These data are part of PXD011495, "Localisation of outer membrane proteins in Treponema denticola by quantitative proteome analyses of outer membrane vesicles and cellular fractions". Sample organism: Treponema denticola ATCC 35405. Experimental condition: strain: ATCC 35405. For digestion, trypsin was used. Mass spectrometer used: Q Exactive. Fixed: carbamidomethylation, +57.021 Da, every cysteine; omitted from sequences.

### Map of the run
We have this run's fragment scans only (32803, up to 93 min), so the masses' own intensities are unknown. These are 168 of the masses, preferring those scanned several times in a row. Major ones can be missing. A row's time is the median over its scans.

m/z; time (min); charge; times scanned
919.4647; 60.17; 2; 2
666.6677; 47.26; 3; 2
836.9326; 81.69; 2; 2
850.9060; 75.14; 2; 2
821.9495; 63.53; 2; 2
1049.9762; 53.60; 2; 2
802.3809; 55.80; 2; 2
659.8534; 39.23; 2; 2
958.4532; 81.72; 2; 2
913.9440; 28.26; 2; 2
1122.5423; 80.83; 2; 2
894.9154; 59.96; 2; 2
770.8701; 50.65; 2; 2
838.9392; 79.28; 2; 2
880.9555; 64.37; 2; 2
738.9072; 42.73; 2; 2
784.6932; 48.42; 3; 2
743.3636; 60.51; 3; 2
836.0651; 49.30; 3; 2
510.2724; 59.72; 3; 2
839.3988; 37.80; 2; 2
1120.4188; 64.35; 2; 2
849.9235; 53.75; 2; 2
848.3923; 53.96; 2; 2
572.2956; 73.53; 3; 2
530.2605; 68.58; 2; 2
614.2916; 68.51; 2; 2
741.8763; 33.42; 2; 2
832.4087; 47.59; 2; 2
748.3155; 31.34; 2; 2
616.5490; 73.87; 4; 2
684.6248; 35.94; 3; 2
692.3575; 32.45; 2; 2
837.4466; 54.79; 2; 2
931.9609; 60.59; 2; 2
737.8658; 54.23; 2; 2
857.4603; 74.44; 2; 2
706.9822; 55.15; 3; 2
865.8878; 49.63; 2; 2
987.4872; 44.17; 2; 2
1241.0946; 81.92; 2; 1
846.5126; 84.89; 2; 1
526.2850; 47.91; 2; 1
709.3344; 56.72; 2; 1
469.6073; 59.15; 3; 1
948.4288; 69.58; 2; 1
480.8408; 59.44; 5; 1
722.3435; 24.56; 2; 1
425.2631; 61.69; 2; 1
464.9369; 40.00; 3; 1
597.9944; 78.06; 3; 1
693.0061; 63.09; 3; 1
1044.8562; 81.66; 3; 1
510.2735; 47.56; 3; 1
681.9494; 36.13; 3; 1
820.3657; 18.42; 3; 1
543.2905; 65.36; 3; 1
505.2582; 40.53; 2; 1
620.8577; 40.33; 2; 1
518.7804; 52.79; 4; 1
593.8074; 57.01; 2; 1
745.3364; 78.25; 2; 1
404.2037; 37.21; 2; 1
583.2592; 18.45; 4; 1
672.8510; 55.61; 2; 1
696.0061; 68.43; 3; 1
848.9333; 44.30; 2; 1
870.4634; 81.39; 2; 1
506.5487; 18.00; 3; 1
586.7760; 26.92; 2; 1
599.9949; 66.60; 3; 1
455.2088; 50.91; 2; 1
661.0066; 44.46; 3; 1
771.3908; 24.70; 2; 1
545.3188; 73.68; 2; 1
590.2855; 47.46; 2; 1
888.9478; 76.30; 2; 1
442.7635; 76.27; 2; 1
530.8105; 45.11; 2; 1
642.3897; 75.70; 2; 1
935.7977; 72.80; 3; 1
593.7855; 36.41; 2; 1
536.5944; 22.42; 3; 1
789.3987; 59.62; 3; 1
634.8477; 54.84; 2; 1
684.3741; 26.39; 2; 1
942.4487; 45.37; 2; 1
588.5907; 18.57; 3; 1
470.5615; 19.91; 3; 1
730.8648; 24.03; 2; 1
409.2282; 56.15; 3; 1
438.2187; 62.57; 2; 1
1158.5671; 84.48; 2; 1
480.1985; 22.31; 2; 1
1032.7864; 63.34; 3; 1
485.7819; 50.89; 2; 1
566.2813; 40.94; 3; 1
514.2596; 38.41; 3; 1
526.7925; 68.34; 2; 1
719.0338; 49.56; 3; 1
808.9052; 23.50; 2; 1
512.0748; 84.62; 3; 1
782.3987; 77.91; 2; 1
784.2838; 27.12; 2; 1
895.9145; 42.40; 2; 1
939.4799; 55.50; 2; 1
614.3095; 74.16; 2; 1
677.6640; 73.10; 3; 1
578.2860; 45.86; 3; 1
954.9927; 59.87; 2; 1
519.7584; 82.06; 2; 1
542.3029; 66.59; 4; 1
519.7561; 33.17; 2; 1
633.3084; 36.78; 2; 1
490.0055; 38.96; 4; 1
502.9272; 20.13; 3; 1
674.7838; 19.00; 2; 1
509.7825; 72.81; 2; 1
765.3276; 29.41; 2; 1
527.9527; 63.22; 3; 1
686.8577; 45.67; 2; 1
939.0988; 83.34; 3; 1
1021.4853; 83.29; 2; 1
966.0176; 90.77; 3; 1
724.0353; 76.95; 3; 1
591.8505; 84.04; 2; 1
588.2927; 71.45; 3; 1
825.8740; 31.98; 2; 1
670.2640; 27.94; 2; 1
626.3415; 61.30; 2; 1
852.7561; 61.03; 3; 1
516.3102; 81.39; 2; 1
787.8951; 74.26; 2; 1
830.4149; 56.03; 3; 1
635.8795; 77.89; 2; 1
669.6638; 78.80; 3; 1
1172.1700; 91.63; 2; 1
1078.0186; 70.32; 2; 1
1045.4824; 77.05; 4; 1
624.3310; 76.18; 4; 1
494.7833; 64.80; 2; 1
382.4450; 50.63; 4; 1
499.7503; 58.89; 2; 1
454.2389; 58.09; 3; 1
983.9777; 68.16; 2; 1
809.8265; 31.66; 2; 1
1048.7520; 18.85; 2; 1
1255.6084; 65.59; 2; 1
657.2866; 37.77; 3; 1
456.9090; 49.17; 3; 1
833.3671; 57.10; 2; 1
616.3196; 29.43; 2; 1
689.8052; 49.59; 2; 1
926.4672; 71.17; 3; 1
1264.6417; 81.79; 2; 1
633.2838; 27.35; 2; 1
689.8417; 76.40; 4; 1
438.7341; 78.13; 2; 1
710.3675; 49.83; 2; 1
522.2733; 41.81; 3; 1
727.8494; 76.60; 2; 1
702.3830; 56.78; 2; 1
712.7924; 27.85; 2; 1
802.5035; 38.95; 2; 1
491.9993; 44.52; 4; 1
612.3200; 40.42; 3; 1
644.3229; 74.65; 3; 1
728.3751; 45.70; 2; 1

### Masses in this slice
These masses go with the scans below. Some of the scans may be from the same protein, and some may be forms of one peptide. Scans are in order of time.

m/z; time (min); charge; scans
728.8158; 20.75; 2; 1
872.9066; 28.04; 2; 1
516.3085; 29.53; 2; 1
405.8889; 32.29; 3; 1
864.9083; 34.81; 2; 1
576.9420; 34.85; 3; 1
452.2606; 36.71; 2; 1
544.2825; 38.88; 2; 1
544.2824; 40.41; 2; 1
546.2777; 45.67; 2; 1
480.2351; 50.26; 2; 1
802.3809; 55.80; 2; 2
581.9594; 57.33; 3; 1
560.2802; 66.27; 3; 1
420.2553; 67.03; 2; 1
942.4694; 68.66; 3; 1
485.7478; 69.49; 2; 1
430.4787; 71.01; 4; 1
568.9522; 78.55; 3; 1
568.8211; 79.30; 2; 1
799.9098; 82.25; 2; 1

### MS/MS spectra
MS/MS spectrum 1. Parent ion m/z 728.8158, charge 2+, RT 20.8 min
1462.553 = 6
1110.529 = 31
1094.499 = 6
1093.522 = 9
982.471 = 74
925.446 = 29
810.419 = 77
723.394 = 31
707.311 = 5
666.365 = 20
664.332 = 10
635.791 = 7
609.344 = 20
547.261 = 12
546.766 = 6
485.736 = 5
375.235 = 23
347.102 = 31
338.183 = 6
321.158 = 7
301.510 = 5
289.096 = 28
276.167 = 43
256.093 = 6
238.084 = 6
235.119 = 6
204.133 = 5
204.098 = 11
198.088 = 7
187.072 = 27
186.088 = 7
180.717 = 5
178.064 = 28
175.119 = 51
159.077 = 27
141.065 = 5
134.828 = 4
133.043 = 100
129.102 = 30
Hits: no confident match

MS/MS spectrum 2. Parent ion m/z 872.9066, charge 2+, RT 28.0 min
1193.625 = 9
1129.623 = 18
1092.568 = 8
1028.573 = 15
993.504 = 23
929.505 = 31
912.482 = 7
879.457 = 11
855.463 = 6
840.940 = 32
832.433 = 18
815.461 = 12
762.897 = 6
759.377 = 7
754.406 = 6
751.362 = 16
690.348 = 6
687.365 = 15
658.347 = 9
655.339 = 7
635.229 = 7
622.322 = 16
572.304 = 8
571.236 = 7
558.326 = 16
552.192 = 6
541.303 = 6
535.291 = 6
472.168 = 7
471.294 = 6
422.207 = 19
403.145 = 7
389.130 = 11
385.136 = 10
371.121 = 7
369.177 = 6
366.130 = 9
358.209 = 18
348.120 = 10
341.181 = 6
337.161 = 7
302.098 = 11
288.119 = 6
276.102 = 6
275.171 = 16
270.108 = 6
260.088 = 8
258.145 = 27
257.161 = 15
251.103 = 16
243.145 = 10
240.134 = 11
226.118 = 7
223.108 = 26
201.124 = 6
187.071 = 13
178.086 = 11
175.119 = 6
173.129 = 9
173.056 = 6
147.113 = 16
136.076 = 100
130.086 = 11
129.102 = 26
Hits:
* YSDGETVNKESLM[+15.9949]QK (confidence 99%)
What each peak is: y1-H2O+ (129.102), y1-NH3+ (130.086), immonium Y (136.076), y1+ (147.113), internal-DG (173.056), internal-TV-CO (173.129), internal-GE (187.071), internal-TV (201.124), a2+ (223.108), internal-NK (243.145), b2+ (251.103), y2-H2O+ (257.161), y2-NH3+ (258.145), internal-SDG (260.088), internal-GET-H2O (270.108), y2+ (275.171), internal-M[+15.9949]Q (276.102), internal-GET (288.119), internal-DGE (302.098), b3-H2O+ (348.120), y3-CH4SO+ (358.209), b3+ (366.130), internal-SDGE (389.130), internal-DGET (403.145), y3+ (422.207), y4-CH4SO+ (471.294), y4+ (535.291), b5+ (552.192), y5-CH4SO+ (558.326), y5+ (622.322), b6-H2O+ (635.229), y12-CH4SO++ (658.347), y6-CH4SO+ (687.365), y12++ (690.348), y6+ (751.362), y7-CH4SO+ (815.461), y7+ (879.457), y8-CH4SO+ (929.505), y8+ (993.504), y9-CH4SO+ (1028.573), y9+ (1092.568), y10-CH4SO+ (1129.623), y10+ (1193.625)

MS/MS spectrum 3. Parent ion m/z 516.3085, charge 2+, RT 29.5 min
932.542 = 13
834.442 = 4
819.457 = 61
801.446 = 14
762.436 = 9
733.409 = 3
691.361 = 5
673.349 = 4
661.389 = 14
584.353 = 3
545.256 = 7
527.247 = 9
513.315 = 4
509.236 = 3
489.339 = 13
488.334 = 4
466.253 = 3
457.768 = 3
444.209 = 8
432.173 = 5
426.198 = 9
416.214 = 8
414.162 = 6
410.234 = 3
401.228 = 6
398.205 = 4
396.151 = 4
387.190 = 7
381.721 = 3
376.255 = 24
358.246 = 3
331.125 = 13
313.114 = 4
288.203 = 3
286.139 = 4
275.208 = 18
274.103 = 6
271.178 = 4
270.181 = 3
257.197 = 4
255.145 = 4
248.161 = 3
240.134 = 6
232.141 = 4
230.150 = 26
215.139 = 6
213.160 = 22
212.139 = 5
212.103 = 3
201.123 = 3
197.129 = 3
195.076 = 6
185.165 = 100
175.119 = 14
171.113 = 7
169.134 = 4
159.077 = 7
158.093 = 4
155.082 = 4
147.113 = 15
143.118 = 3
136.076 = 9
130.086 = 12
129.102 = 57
Hits:
* VLGTGDITKK (confidence 99%)
What each peak is: y1-H2O+ (129.102), y1-NH3+ (130.086), internal-LG-CO (143.118), y1+ (147.113), internal-GT (159.077), internal-LG (171.113), a2+ (185.165), internal-IT-H2O (197.129), internal-TK-H2O (212.139), b2+ (213.160), internal-IT (215.139), internal-TK (230.150), y2-H2O+ (257.197), b3+ (270.181), internal-TGD (274.103), y2+ (275.208), internal-GDI (286.139), internal-GTGD (331.125), y3-H2O+ (358.246), y3+ (376.255), y7++ (381.721), internal-TGDI (387.190), y8-H2O++ (401.228), y8++ (410.234), y9-H2O++ (457.768), y4+ (489.339), y6+ (661.389), y7+ (762.436), y8-H2O+ (801.446), y8+ (819.457), y9+ (932.542)

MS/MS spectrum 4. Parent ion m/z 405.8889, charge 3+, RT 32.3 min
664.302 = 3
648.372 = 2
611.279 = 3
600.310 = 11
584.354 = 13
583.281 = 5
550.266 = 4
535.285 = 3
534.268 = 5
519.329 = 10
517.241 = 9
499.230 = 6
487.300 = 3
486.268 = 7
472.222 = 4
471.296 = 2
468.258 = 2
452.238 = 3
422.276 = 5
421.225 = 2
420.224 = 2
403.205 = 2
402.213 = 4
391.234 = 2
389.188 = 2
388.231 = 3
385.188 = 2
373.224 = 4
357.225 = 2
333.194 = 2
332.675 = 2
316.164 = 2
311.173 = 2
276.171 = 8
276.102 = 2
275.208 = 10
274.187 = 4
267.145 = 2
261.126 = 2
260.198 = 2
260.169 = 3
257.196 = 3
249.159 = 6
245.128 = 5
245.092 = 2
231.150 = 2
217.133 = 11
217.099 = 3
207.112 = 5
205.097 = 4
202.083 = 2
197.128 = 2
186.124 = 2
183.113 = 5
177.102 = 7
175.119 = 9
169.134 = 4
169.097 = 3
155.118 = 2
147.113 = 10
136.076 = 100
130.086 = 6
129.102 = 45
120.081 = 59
Hits:
* KGFSNYPFKK (confidence 99%)
What each peak is: immonium F (120.081), y1-H2O+ (129.102), y1-NH3+ (130.086), immonium Y (136.076), y1+ (147.113), b2-NH3+ (169.097), internal-GF-CO (177.102), b2+ (186.124), internal-SN (202.083), internal-GF (205.097), internal-PF-CO (217.133), internal-PF (245.128), y2-H2O+ (257.196), y4++ (260.169), internal-YP (261.126), y2+ (275.208), internal-FK (276.171), b3-NH3+ (316.164), b3+ (333.194), internal-PFK (373.224), b4-H2O+ (402.213), b4+ (420.224), y3+ (422.276), b5-NH3+ (517.241), y4+ (519.329), b5+ (534.268)

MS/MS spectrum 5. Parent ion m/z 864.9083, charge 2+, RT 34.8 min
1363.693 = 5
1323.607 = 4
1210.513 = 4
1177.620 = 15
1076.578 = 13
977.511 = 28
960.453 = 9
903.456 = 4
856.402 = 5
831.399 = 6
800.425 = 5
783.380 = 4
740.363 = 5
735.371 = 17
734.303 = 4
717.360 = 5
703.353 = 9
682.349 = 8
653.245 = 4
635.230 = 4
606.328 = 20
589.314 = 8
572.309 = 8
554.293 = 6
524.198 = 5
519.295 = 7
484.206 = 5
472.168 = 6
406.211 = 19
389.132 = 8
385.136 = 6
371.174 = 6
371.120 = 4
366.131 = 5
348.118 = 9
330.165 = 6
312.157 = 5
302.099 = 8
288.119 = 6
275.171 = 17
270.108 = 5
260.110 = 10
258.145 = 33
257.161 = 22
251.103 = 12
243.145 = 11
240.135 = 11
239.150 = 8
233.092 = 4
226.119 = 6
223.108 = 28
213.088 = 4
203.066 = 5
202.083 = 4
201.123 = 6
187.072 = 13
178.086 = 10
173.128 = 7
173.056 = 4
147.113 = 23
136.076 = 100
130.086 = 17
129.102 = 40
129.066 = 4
Compared with scan 2, this peptide measures about 16.00 Da lighter. Shared peaks include that scan's b2+, b3+, y1+ and y2+. Shifted by that mass: scan 2's y3+ to 406.211, y4+ to 519.295, y5+ to 606.328, y6+ to 735.371, y8+ to 977.511.
Hits:
* YSDGETVNKESLMQK (confidence 99%)
What each peak is: y1-H2O+ (129.102), y1-NH3+ (130.086), immonium Y (136.076), y1+ (147.113), internal-DG (173.056), internal-TV-CO (173.128), internal-GE (187.072), internal-TV (201.123), internal-SD (203.066), a2+ (223.108), b2-H2O+ (233.092), internal-NK (243.145), b2+ (251.103), y2-H2O+ (257.161), y2-NH3+ (258.145), internal-GET-H2O (270.108), y2+ (275.171), internal-GET (288.119), internal-DGE (302.099), internal-ETV-H2O (312.157), internal-ETV (330.165), b3-H2O+ (348.118), b3+ (366.131), internal-SDGE (389.132), y3+ (406.211), y4+ (519.295), y10++ (589.314), y5+ (606.328), b6-H2O+ (635.230), b6+ (653.245), y12++ (682.349), y6-H2O+ (717.360), b7-H2O+ (734.303), y6+ (735.371), y14++ (783.380), precursor-NH3++ (856.402), y8+ (977.511), y9+ (1076.578), y10+ (1177.620), b11+ (1210.513), b12+ (1323.607), y12+ (1363.693)

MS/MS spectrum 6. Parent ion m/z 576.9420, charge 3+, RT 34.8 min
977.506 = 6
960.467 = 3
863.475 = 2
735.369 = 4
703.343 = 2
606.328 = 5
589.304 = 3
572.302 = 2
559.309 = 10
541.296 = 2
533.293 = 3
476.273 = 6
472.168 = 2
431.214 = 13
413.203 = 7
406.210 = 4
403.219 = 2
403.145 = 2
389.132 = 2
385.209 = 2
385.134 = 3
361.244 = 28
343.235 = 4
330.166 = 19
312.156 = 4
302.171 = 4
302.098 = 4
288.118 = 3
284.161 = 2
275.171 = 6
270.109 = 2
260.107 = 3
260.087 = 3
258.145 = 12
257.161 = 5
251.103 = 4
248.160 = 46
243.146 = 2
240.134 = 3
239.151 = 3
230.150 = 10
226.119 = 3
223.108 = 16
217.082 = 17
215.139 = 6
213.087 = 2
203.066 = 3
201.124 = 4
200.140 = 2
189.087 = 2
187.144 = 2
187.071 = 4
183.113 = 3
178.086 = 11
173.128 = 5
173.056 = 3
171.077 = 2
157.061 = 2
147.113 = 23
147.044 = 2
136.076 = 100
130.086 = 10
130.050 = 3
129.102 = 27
Same neutral mass as scan 5, at another charge and at about the same time. The peaks in common include scan 5's b2+, y1+, y2+, y3+, y5+, y6+ and y8+.
Hits:
* YSDGETVNKESLMQK (confidence 99%)
What each peak is: y1-H2O+ (129.102), y1-NH3+ (130.086), immonium Y (136.076), y1+ (147.113), a2+ (223.108), b2+ (251.103), y2-H2O+ (257.161), y2-NH3+ (258.145), internal-SDG (260.087), internal-GET-H2O (270.109), y2+ (275.171), internal-GET (288.118), internal-DGE (302.098), internal-ETV-H2O (312.156), internal-ETV (330.166), internal-SDGE (389.132), internal-DGET (403.145), y3+ (406.210), y5+ (606.328), y6+ (735.369), y8+ (977.506)

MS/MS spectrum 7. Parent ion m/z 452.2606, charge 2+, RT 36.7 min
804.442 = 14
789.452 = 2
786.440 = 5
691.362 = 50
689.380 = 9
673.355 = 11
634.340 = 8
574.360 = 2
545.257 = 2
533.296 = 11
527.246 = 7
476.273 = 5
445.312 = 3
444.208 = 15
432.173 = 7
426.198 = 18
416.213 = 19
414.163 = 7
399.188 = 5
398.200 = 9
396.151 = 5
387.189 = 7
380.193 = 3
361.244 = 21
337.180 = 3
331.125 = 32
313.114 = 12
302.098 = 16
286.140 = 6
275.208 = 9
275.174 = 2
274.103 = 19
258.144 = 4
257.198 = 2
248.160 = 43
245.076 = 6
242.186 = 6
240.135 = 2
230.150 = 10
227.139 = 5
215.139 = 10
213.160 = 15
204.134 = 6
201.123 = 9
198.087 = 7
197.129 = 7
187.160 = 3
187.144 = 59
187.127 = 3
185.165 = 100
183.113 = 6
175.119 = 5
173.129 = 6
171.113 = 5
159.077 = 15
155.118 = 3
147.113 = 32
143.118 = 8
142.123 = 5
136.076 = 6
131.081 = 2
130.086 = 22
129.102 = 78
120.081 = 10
Against scan 3, this peptide measures about 128.10 Da lighter. Shared peaks include scan 3's b2+ and y1+. Shifted by that mass: scan 3's y3+ to 248.160 (y2+ here), y4+ to 361.244 (y3+ here), y6+ to 533.296 (y5+ here), y7+ to 634.340 (y6+ here), y8+ to 691.362 (y7+ here).
Hits:
* VLGTGDITK (confidence 99%)
What each peak is: y1-H2O+ (129.102), y1-NH3+ (130.086), internal-GT-CO (131.081), internal-LG-CO (143.118), y1+ (147.113), internal-GT (159.077), internal-LG (171.113), a2+ (185.165), internal-IT-CO (187.144), internal-IT-H2O (197.129), b2+ (213.160), internal-IT (215.139), y2-H2O+ (230.150), a3+ (242.186), y2+ (248.160), y5-H2O++ (258.144), internal-TGD (274.103), internal-GDI (286.140), internal-GTGD (331.125), y7-H2O++ (337.180), y3+ (361.244), internal-TGDI (387.189), y4+ (476.273), y5+ (533.296), y6+ (634.340), y7-H2O+ (673.355), y7+ (691.362), y8-H2O+ (786.440), y8+ (804.442)

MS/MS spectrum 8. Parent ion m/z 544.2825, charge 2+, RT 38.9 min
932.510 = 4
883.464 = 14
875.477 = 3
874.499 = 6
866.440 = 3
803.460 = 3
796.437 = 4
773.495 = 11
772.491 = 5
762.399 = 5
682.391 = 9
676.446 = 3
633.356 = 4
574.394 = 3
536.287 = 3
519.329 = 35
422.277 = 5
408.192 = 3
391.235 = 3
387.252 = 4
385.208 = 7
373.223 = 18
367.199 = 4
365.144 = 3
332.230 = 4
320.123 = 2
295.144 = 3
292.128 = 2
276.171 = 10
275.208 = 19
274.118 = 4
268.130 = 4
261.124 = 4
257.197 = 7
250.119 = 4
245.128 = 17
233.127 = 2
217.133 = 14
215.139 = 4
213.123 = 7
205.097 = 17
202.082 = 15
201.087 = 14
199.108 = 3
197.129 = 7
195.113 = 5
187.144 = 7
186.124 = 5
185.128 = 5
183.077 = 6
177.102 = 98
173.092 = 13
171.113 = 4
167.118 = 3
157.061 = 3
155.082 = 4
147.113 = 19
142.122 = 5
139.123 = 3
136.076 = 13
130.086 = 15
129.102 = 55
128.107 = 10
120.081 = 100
Compared with scan 4, this peptide measures about 128.09 Da lighter. Recurring here: scan 4's y1+, y2+, y3+ and y4+. Moved by the same mass: that scan's b3+ to 205.097 (b2+ here), b4+ to 292.128 (b3+ here).
Hits:
* GFSNYPFKK (confidence 99%)
What each peak is: immonium F (120.081), y1-H2O+ (129.102), y1-NH3+ (130.086), immonium Y (136.076), y1+ (147.113), a2+ (177.102), internal-SN (202.082), b2+ (205.097), internal-PF-CO (217.133), internal-YP-CO (233.127), internal-PF (245.128), y2-H2O+ (257.197), internal-YP (261.124), b3-H2O+ (274.118), y2+ (275.208), internal-FK (276.171), b3+ (292.128), internal-SNY (365.144), internal-PFK (373.223), internal-YPF (408.192), y3+ (422.277), y4+ (519.329), internal-YPFK (536.287), y5+ (682.391), y6+ (796.437), y7-NH3+ (866.440), y7+ (883.464)

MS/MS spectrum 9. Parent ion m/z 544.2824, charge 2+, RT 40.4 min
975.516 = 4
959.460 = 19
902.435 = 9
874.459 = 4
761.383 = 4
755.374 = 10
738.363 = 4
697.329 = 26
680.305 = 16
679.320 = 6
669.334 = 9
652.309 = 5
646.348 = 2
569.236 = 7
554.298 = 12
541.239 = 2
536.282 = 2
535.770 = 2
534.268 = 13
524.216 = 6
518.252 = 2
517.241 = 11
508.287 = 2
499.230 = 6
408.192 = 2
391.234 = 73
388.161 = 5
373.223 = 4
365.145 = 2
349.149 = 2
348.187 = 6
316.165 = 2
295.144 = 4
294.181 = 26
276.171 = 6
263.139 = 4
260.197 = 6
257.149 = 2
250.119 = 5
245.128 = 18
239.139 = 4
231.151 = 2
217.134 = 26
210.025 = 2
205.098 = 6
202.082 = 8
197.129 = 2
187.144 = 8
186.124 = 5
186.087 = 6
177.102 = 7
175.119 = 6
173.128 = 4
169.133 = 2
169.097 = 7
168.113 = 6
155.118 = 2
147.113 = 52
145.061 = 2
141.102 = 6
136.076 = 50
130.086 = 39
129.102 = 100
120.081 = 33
Compared with scan 4, the neutral mass is about 128.09 Da lighter. Shared peaks include scan 4's b2+, b5+ and y1+. Shifted by that mass: scan 4's y3+ to 294.181 (y2+ here), y4+ to 391.234 (y3+ here).
Hits:
* KGFSNYPFK (confidence 99%)
What each peak is: immonium F (120.081), y1-H2O+ (129.102), y1-NH3+ (130.086), immonium Y (136.076), y1+ (147.113), b2-H2O+ (168.113), b2-NH3+ (169.097), internal-GF-CO (177.102), b2+ (186.124), internal-SN (202.082), internal-GF (205.098), internal-PF-CO (217.134), internal-PF (245.128), y2-H2O+ (276.171), y2+ (294.181), b3-NH3+ (316.165), internal-FSN (349.149), internal-SNY (365.145), y3-H2O+ (373.223), y3+ (391.234), internal-YPF (408.192), b5-NH3+ (517.241), b5+ (534.268), precursor-NH3++ (535.770), y4+ (554.298), a6+ (669.334), b6-H2O+ (679.320), b6-NH3+ (680.305), b6+ (697.329), y6+ (755.374), y7+ (902.435), y8+ (959.460)

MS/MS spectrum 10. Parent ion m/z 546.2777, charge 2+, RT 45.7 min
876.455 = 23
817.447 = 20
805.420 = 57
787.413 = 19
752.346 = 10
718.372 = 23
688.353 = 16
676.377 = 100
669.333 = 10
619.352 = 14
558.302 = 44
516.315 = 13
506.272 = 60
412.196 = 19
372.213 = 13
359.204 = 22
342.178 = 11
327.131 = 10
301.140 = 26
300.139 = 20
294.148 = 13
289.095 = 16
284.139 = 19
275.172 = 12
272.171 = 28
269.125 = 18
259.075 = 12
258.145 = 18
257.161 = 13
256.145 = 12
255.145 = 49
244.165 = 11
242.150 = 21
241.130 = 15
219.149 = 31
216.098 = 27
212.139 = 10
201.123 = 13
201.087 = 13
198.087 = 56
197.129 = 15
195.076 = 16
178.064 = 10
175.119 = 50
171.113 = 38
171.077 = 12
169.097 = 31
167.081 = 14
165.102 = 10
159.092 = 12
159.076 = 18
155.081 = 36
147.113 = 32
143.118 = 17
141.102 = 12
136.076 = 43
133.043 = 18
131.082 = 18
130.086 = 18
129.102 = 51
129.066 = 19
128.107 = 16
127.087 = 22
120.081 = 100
Hits:
* AGSAEGIFSPR (confidence 99%)
What each peak is: immonium F (120.081), b2+ (129.066), internal-SA-CO (131.082), internal-GI-CO (143.118), internal-SA (159.076), internal-GI (171.113), y1+ (175.119), b3-H2O+ (198.087), internal-AE (201.087), b3+ (216.098), y2-NH3+ (255.145), b4-H2O+ (269.125), y2+ (272.171), y3-NH3+ (342.178), y3+ (359.204), y4+ (506.272), y5+ (619.352), y6+ (676.377), y7-H2O+ (787.413), y7+ (805.420), y8+ (876.455)

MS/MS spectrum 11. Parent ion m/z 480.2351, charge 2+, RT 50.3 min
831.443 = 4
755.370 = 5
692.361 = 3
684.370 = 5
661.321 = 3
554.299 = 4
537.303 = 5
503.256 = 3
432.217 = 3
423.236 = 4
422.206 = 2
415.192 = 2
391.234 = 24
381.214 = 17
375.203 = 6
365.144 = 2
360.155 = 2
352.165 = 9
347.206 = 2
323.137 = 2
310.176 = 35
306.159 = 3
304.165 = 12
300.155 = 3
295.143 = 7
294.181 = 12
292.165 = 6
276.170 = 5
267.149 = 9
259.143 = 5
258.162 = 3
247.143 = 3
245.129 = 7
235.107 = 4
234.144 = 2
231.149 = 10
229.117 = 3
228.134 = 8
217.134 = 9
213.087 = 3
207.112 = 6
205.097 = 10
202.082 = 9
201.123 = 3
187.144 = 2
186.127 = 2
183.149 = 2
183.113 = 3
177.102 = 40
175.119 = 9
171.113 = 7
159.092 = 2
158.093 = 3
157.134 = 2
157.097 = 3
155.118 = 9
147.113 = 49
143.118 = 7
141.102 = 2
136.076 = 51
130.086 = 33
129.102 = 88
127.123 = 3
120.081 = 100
Against scan 9, this peptide measures about 128.09 Da lighter. Shared peaks include scan 9's y1+, y2+, y3+, y4+ and y6+.
Hits:
* GFSNYPFK (confidence 95%)
What each peak is: immonium F (120.081), y1-H2O+ (129.102), y1-NH3+ (130.086), immonium Y (136.076), y1+ (147.113), a2+ (177.102), internal-SN (202.082), b2+ (205.097), internal-FS-CO (207.112), internal-PF-CO (217.134), internal-FS (235.107), internal-PF (245.129), y2-H2O+ (276.170), y2+ (294.181), internal-SNY (365.144), y3+ (391.234), y4+ (554.299), y6+ (755.370)

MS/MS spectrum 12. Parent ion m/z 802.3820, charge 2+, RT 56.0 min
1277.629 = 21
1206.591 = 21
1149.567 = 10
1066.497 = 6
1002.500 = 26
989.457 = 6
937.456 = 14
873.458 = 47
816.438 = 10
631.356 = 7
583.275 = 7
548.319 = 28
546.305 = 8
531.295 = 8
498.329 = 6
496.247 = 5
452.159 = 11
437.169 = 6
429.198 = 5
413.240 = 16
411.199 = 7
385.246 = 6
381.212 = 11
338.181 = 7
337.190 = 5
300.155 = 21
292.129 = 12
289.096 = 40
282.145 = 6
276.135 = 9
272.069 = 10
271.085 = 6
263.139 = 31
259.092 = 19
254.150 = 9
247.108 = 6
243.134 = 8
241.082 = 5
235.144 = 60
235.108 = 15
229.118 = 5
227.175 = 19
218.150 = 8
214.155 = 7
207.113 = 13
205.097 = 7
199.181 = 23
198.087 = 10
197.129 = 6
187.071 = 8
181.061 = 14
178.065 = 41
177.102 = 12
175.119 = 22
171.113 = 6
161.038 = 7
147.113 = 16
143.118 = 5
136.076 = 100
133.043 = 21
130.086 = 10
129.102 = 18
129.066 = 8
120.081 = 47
Hits:
* VYAGFEGGQM[+15.9949]PLYR (confidence 90%)
What each peak is: immonium F (120.081), immonium Y (136.076), y1+ (175.119), a2+ (235.144), b2+ (263.139), internal-AGF (276.135), internal-YAG (292.129), y2+ (338.181), y4-NH3+ (531.295), y4+ (548.319), y5-CH4SO+ (631.356), y7-CH4SO+ (816.438), y8-CH4SO+ (873.458), y8+ (937.456), y9-CH4SO+ (1002.500), y9+ (1066.497), y10-CH4SO+ (1149.567), y11-CH4SO+ (1206.591), y12-CH4SO+ (1277.629)

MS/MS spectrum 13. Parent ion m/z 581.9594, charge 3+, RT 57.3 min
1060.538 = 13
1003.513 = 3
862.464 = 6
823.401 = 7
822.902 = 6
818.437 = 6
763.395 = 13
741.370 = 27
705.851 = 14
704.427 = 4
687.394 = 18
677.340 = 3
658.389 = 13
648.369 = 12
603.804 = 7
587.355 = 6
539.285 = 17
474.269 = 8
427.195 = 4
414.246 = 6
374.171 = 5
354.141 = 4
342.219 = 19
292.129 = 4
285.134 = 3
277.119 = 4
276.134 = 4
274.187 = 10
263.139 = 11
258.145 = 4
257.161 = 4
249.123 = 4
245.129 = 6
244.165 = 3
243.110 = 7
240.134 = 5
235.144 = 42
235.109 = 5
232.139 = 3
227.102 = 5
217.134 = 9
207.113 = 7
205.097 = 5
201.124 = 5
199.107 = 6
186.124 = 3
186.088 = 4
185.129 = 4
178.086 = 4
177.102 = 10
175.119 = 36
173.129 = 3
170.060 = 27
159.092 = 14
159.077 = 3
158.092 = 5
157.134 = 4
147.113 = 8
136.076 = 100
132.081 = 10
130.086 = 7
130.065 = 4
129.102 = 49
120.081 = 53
Hits:
* VYAGFEGGQMPLYRR (confidence 99%)
What each peak is: immonium F (120.081), immonium Y (136.076), y1-NH3+ (158.092), y1+ (175.119), internal-GF-CO (177.102), internal-GQ (186.088), internal-GF (205.097), internal-YA-CO (207.113), internal-YA (235.109), a2+ (235.144), internal-GGQ (243.110), b2-H2O+ (245.129), internal-FE-CO (249.123), b2+ (263.139), internal-AGF (276.134), internal-FE (277.119), internal-YAG (292.129), y9++ (539.285), y10++ (603.804), y11++ (677.340), y5-NH3+ (687.394), y5+ (704.427), y12++ (705.851), y13++ (741.370), y6-NH3+ (818.437), y14++ (822.902), y14++ isotope (823.401), y8-NH3+ (1003.513), y9-NH3+ (1060.538)

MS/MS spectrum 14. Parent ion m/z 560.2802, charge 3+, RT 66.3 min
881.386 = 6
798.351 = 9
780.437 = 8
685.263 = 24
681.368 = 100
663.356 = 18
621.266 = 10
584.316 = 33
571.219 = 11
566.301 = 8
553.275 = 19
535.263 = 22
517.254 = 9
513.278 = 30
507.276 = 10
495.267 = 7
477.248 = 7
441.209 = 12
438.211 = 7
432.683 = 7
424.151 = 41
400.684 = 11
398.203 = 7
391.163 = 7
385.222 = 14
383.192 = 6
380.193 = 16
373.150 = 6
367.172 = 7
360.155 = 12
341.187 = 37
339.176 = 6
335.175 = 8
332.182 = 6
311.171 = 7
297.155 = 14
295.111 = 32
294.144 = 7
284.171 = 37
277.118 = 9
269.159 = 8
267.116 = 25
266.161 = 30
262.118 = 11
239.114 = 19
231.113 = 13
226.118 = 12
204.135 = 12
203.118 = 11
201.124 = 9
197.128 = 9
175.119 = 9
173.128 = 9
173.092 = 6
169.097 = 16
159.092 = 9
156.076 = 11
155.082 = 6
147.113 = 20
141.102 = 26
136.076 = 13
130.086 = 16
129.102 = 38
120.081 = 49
Hits:
* M[+15.9949]FEFNLTVPAGATHK (confidence 99%)
What each peak is: immonium F (120.081), y1-H2O+ (129.102), y1-NH3+ (130.086), internal-PA-CO (141.102), y1+ (147.113), internal-AT-H2O (155.082), internal-PA (169.097), internal-AT (173.092), internal-TV-CO (173.128), internal-VP (197.128), internal-TV (201.124), internal-PAG (226.118), b2-CH4SO+ (231.113), internal-TH (239.114), internal-FN (262.118), y2-H2O+ (266.161), a2+ (267.116), internal-FE (277.118), y2+ (284.171), b2+ (295.111), internal-PAGA (297.155), y7-H2O++ (332.182), y7++ (341.187), b3-CH4SO+ (360.155), internal-GATH (367.172), internal-EFN-H2O (373.150), y3+ (385.222), internal-EFN (391.163), internal-PAGAT (398.203), b3+ (424.151), y5-H2O+ (495.267), y5+ (513.278), internal-PAGATH (535.263), y6-H2O+ (566.301), b4+ (571.219), y6+ (584.316), b5-CH4SO+ (621.266), y7-H2O+ (663.356), y7+ (681.368), b5+ (685.263), y8+ (780.437), b6+ (798.351), b7-H2O+ (881.386)

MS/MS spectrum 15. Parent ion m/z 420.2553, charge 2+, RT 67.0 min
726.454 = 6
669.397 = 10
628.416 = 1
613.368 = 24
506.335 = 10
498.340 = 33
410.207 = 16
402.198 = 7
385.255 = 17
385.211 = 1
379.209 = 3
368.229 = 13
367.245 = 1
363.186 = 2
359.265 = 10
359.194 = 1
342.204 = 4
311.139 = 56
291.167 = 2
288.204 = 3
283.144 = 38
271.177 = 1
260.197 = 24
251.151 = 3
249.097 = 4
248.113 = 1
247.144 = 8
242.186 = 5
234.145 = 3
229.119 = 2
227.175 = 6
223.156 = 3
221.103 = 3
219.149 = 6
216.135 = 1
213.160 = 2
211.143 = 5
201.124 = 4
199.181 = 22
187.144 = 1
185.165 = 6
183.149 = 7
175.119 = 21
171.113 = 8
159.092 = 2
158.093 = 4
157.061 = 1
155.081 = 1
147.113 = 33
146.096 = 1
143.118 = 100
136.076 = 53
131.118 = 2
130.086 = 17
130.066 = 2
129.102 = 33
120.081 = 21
Hits:
* GIYFVLK (confidence 98%)
What each peak is: immonium F (120.081), y1-H2O+ (129.102), y1-NH3+ (130.086), immonium Y (136.076), a2+ (143.118), y1+ (147.113), b2+ (171.113), internal-VL-CO (185.165), internal-VL (213.160), internal-FV-CO (219.149), y2-H2O+ (242.186), internal-FV (247.144), y2+ (260.197), internal-YF-CO (283.144), internal-YF (311.139), y3+ (359.265), internal-YFV (410.207), y4+ (506.335), y5+ (669.397)

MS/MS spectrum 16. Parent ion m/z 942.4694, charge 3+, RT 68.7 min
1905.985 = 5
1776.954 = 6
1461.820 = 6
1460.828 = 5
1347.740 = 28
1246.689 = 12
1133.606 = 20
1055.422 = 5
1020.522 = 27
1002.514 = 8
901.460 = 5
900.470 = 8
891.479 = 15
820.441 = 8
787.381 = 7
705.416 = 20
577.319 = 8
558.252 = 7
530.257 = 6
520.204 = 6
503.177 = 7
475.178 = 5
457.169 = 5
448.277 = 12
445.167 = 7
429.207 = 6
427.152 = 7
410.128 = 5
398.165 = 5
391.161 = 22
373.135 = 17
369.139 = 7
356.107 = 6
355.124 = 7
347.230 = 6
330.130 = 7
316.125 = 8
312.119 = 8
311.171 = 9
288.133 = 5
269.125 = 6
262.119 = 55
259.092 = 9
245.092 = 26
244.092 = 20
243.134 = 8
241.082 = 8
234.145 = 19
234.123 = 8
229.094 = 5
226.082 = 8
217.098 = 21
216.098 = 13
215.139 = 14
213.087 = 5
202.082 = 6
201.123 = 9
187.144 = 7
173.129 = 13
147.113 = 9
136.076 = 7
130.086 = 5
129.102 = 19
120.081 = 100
Hits: no reliable match

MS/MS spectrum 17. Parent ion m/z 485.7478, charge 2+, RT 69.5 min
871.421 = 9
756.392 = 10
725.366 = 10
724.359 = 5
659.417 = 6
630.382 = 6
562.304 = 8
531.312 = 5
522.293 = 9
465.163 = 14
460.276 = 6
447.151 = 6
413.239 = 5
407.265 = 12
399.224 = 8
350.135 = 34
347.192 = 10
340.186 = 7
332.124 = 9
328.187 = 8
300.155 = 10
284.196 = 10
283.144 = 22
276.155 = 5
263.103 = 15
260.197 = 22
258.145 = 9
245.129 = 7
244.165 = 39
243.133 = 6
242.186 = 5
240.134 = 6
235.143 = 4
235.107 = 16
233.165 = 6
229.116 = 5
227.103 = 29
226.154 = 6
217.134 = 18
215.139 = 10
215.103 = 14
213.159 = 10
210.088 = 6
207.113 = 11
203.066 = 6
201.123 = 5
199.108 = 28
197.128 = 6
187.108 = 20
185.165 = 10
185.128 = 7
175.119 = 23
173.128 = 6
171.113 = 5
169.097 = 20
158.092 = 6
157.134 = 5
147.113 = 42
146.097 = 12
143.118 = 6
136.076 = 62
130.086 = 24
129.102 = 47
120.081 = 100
Hits:
* VDSFDFLK (confidence 99%)
What each peak is: immonium F (120.081), y1-H2O+ (129.102), y1-NH3+ (130.086), y1+ (147.113), a2+ (187.108), b2+ (215.103), y2-H2O+ (242.186), y2+ (260.197), internal-DSF-H2O (332.124), internal-DSF (350.135), y3+ (407.265), internal-DSFD (465.163), y4+ (522.293), y6+ (756.392), y7+ (871.421)

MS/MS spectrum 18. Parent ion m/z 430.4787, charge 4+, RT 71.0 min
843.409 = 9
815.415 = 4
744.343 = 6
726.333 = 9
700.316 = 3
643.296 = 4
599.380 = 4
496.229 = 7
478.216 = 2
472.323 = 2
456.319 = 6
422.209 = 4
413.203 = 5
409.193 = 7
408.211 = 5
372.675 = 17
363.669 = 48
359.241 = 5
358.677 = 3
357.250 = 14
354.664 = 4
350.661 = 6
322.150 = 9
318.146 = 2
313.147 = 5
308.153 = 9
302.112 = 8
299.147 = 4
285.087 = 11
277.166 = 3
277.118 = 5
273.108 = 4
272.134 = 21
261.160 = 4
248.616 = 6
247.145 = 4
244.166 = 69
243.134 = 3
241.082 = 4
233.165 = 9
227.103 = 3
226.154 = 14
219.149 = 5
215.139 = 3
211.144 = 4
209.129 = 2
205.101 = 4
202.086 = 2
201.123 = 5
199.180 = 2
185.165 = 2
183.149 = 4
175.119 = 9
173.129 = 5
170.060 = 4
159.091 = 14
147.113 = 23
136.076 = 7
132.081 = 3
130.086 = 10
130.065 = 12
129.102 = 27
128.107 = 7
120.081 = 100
Hits: not identified

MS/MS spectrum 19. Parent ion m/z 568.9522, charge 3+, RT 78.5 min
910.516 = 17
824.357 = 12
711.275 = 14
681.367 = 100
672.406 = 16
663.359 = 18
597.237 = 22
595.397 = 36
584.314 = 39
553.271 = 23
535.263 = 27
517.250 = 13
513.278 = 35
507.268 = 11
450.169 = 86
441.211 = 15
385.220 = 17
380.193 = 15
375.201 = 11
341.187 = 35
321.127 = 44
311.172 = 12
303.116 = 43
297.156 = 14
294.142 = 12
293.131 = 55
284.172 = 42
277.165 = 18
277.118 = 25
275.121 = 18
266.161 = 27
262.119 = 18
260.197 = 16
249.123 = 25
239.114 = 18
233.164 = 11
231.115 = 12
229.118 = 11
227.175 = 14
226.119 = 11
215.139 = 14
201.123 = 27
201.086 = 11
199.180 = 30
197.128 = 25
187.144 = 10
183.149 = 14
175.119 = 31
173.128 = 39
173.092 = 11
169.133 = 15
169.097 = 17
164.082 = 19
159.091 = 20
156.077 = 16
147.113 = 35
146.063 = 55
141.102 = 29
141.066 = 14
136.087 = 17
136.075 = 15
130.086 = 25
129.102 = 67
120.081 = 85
Relative to scan 14, the neutral mass is about 26.02 Da heavier. Recurring here: that scan's y1+, y2+, y3+, y5+, y6+, y7+ and y7++. Shifted by that mass: that scan's b2+ to 321.127, b3+ to 450.169, b4+ to 597.237, b5+ to 711.275, b6+ to 824.357.
Hits:
* [+42.0106]-MFEFNLTVPAGATHK (confidence 99%)
What each peak is: immonium F (120.081), y1-H2O+ (129.102), y1-NH3+ (130.086), internal-PA-CO (141.102), a1+ (146.063), y1+ (147.113), internal-PA (169.097), internal-VP-CO (169.133), internal-AT (173.092), internal-TV-CO (173.128), internal-LT-CO (187.144), internal-VP (197.128), internal-TV (201.123), internal-LT (215.139), internal-PAG (226.119), internal-TH (239.114), internal-FE-CO (249.123), internal-FN (262.119), y2-H2O+ (266.161), internal-FE (277.118), y2+ (284.172), a2+ (293.131), internal-PAGA (297.156), b2-H2O+ (303.116), b2+ (321.127), y7++ (341.187), internal-FNL (375.201), y3+ (385.220), b3+ (450.169), y5+ (513.278), internal-PAGATH (535.263), y6+ (584.314), b4+ (597.237), y7-H2O+ (663.359), y7+ (681.367), b5+ (711.275), b6+ (824.357)

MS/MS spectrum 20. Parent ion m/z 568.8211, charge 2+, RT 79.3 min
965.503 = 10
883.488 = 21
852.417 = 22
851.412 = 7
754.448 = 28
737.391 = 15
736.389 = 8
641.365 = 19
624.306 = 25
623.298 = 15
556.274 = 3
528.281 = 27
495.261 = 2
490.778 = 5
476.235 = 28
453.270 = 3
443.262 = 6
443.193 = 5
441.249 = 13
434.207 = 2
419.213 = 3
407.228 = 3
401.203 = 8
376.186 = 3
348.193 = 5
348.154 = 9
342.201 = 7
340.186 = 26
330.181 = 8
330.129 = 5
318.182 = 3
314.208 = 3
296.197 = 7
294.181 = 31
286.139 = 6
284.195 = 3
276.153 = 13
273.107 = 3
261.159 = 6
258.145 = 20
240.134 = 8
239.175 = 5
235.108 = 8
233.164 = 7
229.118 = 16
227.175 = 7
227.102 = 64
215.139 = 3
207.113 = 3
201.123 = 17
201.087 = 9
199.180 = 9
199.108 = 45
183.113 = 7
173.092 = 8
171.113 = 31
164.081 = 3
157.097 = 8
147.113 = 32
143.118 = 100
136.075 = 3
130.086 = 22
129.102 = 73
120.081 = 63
Hits:
* GVPEILSFFK (confidence 99%)
What each peak is: immonium F (120.081), a2+ (129.102), y1-NH3+ (130.086), y1+ (147.113), b2+ (157.097), y2+ (294.181), internal-ILS-H2O (296.197), internal-ILS (314.208), internal-LSF-H2O (330.181), internal-PEI (340.186), internal-LSF (348.193), y3+ (441.249), internal-PEIL (453.270), y8++ (490.778), internal-LSFF (495.261), y4+ (528.281), y5+ (641.365), y6+ (754.448), y7+ (883.488)

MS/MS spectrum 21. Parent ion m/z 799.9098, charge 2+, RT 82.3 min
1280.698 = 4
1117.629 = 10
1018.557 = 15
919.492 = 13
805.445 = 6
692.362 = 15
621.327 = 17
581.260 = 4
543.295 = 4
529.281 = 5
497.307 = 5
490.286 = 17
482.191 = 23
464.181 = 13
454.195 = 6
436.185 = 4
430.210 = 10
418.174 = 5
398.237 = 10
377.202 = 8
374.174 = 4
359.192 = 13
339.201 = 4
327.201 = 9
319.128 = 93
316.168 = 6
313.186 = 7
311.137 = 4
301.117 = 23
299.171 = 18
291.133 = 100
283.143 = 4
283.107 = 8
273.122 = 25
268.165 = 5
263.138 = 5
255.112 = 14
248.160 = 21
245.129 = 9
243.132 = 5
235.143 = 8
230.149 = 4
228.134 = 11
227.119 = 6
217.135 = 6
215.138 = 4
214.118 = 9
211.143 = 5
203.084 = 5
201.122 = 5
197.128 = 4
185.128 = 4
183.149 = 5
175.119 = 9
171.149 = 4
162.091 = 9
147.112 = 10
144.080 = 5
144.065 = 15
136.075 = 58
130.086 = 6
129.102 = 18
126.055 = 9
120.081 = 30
Hits:
* [+42.0106]-EFYVVNLAMLETK (confidence 85%)
What each peak is: immonium F (120.081), y1-H2O+ (129.102), y1-NH3+ (130.086), immonium Y (136.075), a1+ (144.065), y1+ (147.112), internal-LA (185.128), internal-AM (203.084), internal-VN (214.118), internal-LE-CO (215.138), internal-ML-CO (217.135), internal-NL (228.134), y2-H2O+ (230.149), internal-YV-CO (235.143), internal-LE (243.132), internal-ML (245.129), y2+ (248.160), internal-YV (263.138), internal-FY-CO (283.143), a2+ (291.133), internal-NLA (299.171), b2-H2O+ (301.117), internal-FY (311.137), internal-VVN (313.186), internal-LAM (316.168), b2+ (319.128), internal-VNL (327.201), y3-H2O+ (359.192), internal-MLE (374.174), y3+ (377.202), internal-VNLA (398.237), internal-NLAM (430.210), a3+ (454.195), b3-H2O+ (464.181), b3+ (482.191), y4+ (490.286), b4+ (581.260), y5+ (621.327), y6+ (692.362), y7+ (805.445), y8+ (919.492), y9+ (1018.557), y10+ (1117.629), y11+ (1280.698)

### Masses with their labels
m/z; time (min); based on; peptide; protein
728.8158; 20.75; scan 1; unlabelled; -
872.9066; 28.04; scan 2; YSDGETVNKESLM[+15.9949]QK; rplO
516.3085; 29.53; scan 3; VLGTGDITKK; rplO
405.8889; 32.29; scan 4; KGFSNYPFKK; rplO
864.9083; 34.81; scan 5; YSDGETVNKESLMQK; rplO
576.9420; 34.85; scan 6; YSDGETVNKESLMQK; rplO
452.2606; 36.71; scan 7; VLGTGDITK; rplO
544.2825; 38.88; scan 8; GFSNYPFKK; rplO
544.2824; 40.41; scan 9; KGFSNYPFK; rplO
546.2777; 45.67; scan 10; AGSAEGIFSPR; Hexokinase family protein (Q73JR5)
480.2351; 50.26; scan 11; GFSNYPFK; rplO
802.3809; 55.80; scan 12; VYAGFEGGQM[+15.9949]PLYR; rplO
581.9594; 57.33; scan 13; VYAGFEGGQMPLYRR; rplO
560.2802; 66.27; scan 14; M[+15.9949]FEFNLTVPAGATHK; rplO
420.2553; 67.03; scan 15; GIYFVLK; Hexokinase family protein (Q73JR5)
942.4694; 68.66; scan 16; unlabelled; -
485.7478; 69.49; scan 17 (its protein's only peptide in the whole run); VDSFDFLK; Conserved domain protein (Q73QD5) (rests on one peptide)
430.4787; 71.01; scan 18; unlabelled; -
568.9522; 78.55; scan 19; [+42.0106]-MFEFNLTVPAGATHK; rplO
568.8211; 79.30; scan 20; GVPEILSFFK; Hexokinase family protein (Q73JR5)
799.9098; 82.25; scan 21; [+42.0106]-EFYVVNLAMLETK; rplO

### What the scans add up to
- Scans 2, 3, 4, 5, 6, 7, 8, 9, 11, 12, 13, 14, 19 and 21: 11 peptides of Large ribosomal subunit protein uL15 (rplO, Q73PL3). These scans cover residues 1-15, 46-60, 64-101 and 113-122 of its 150 residues.
- Scans 10, 15 and 20: 3 peptides of Hexokinase family protein (TDE_2469, Q73JR5). These scans cover residues 84-93, 290-300 and 414-420 of its 437 residues.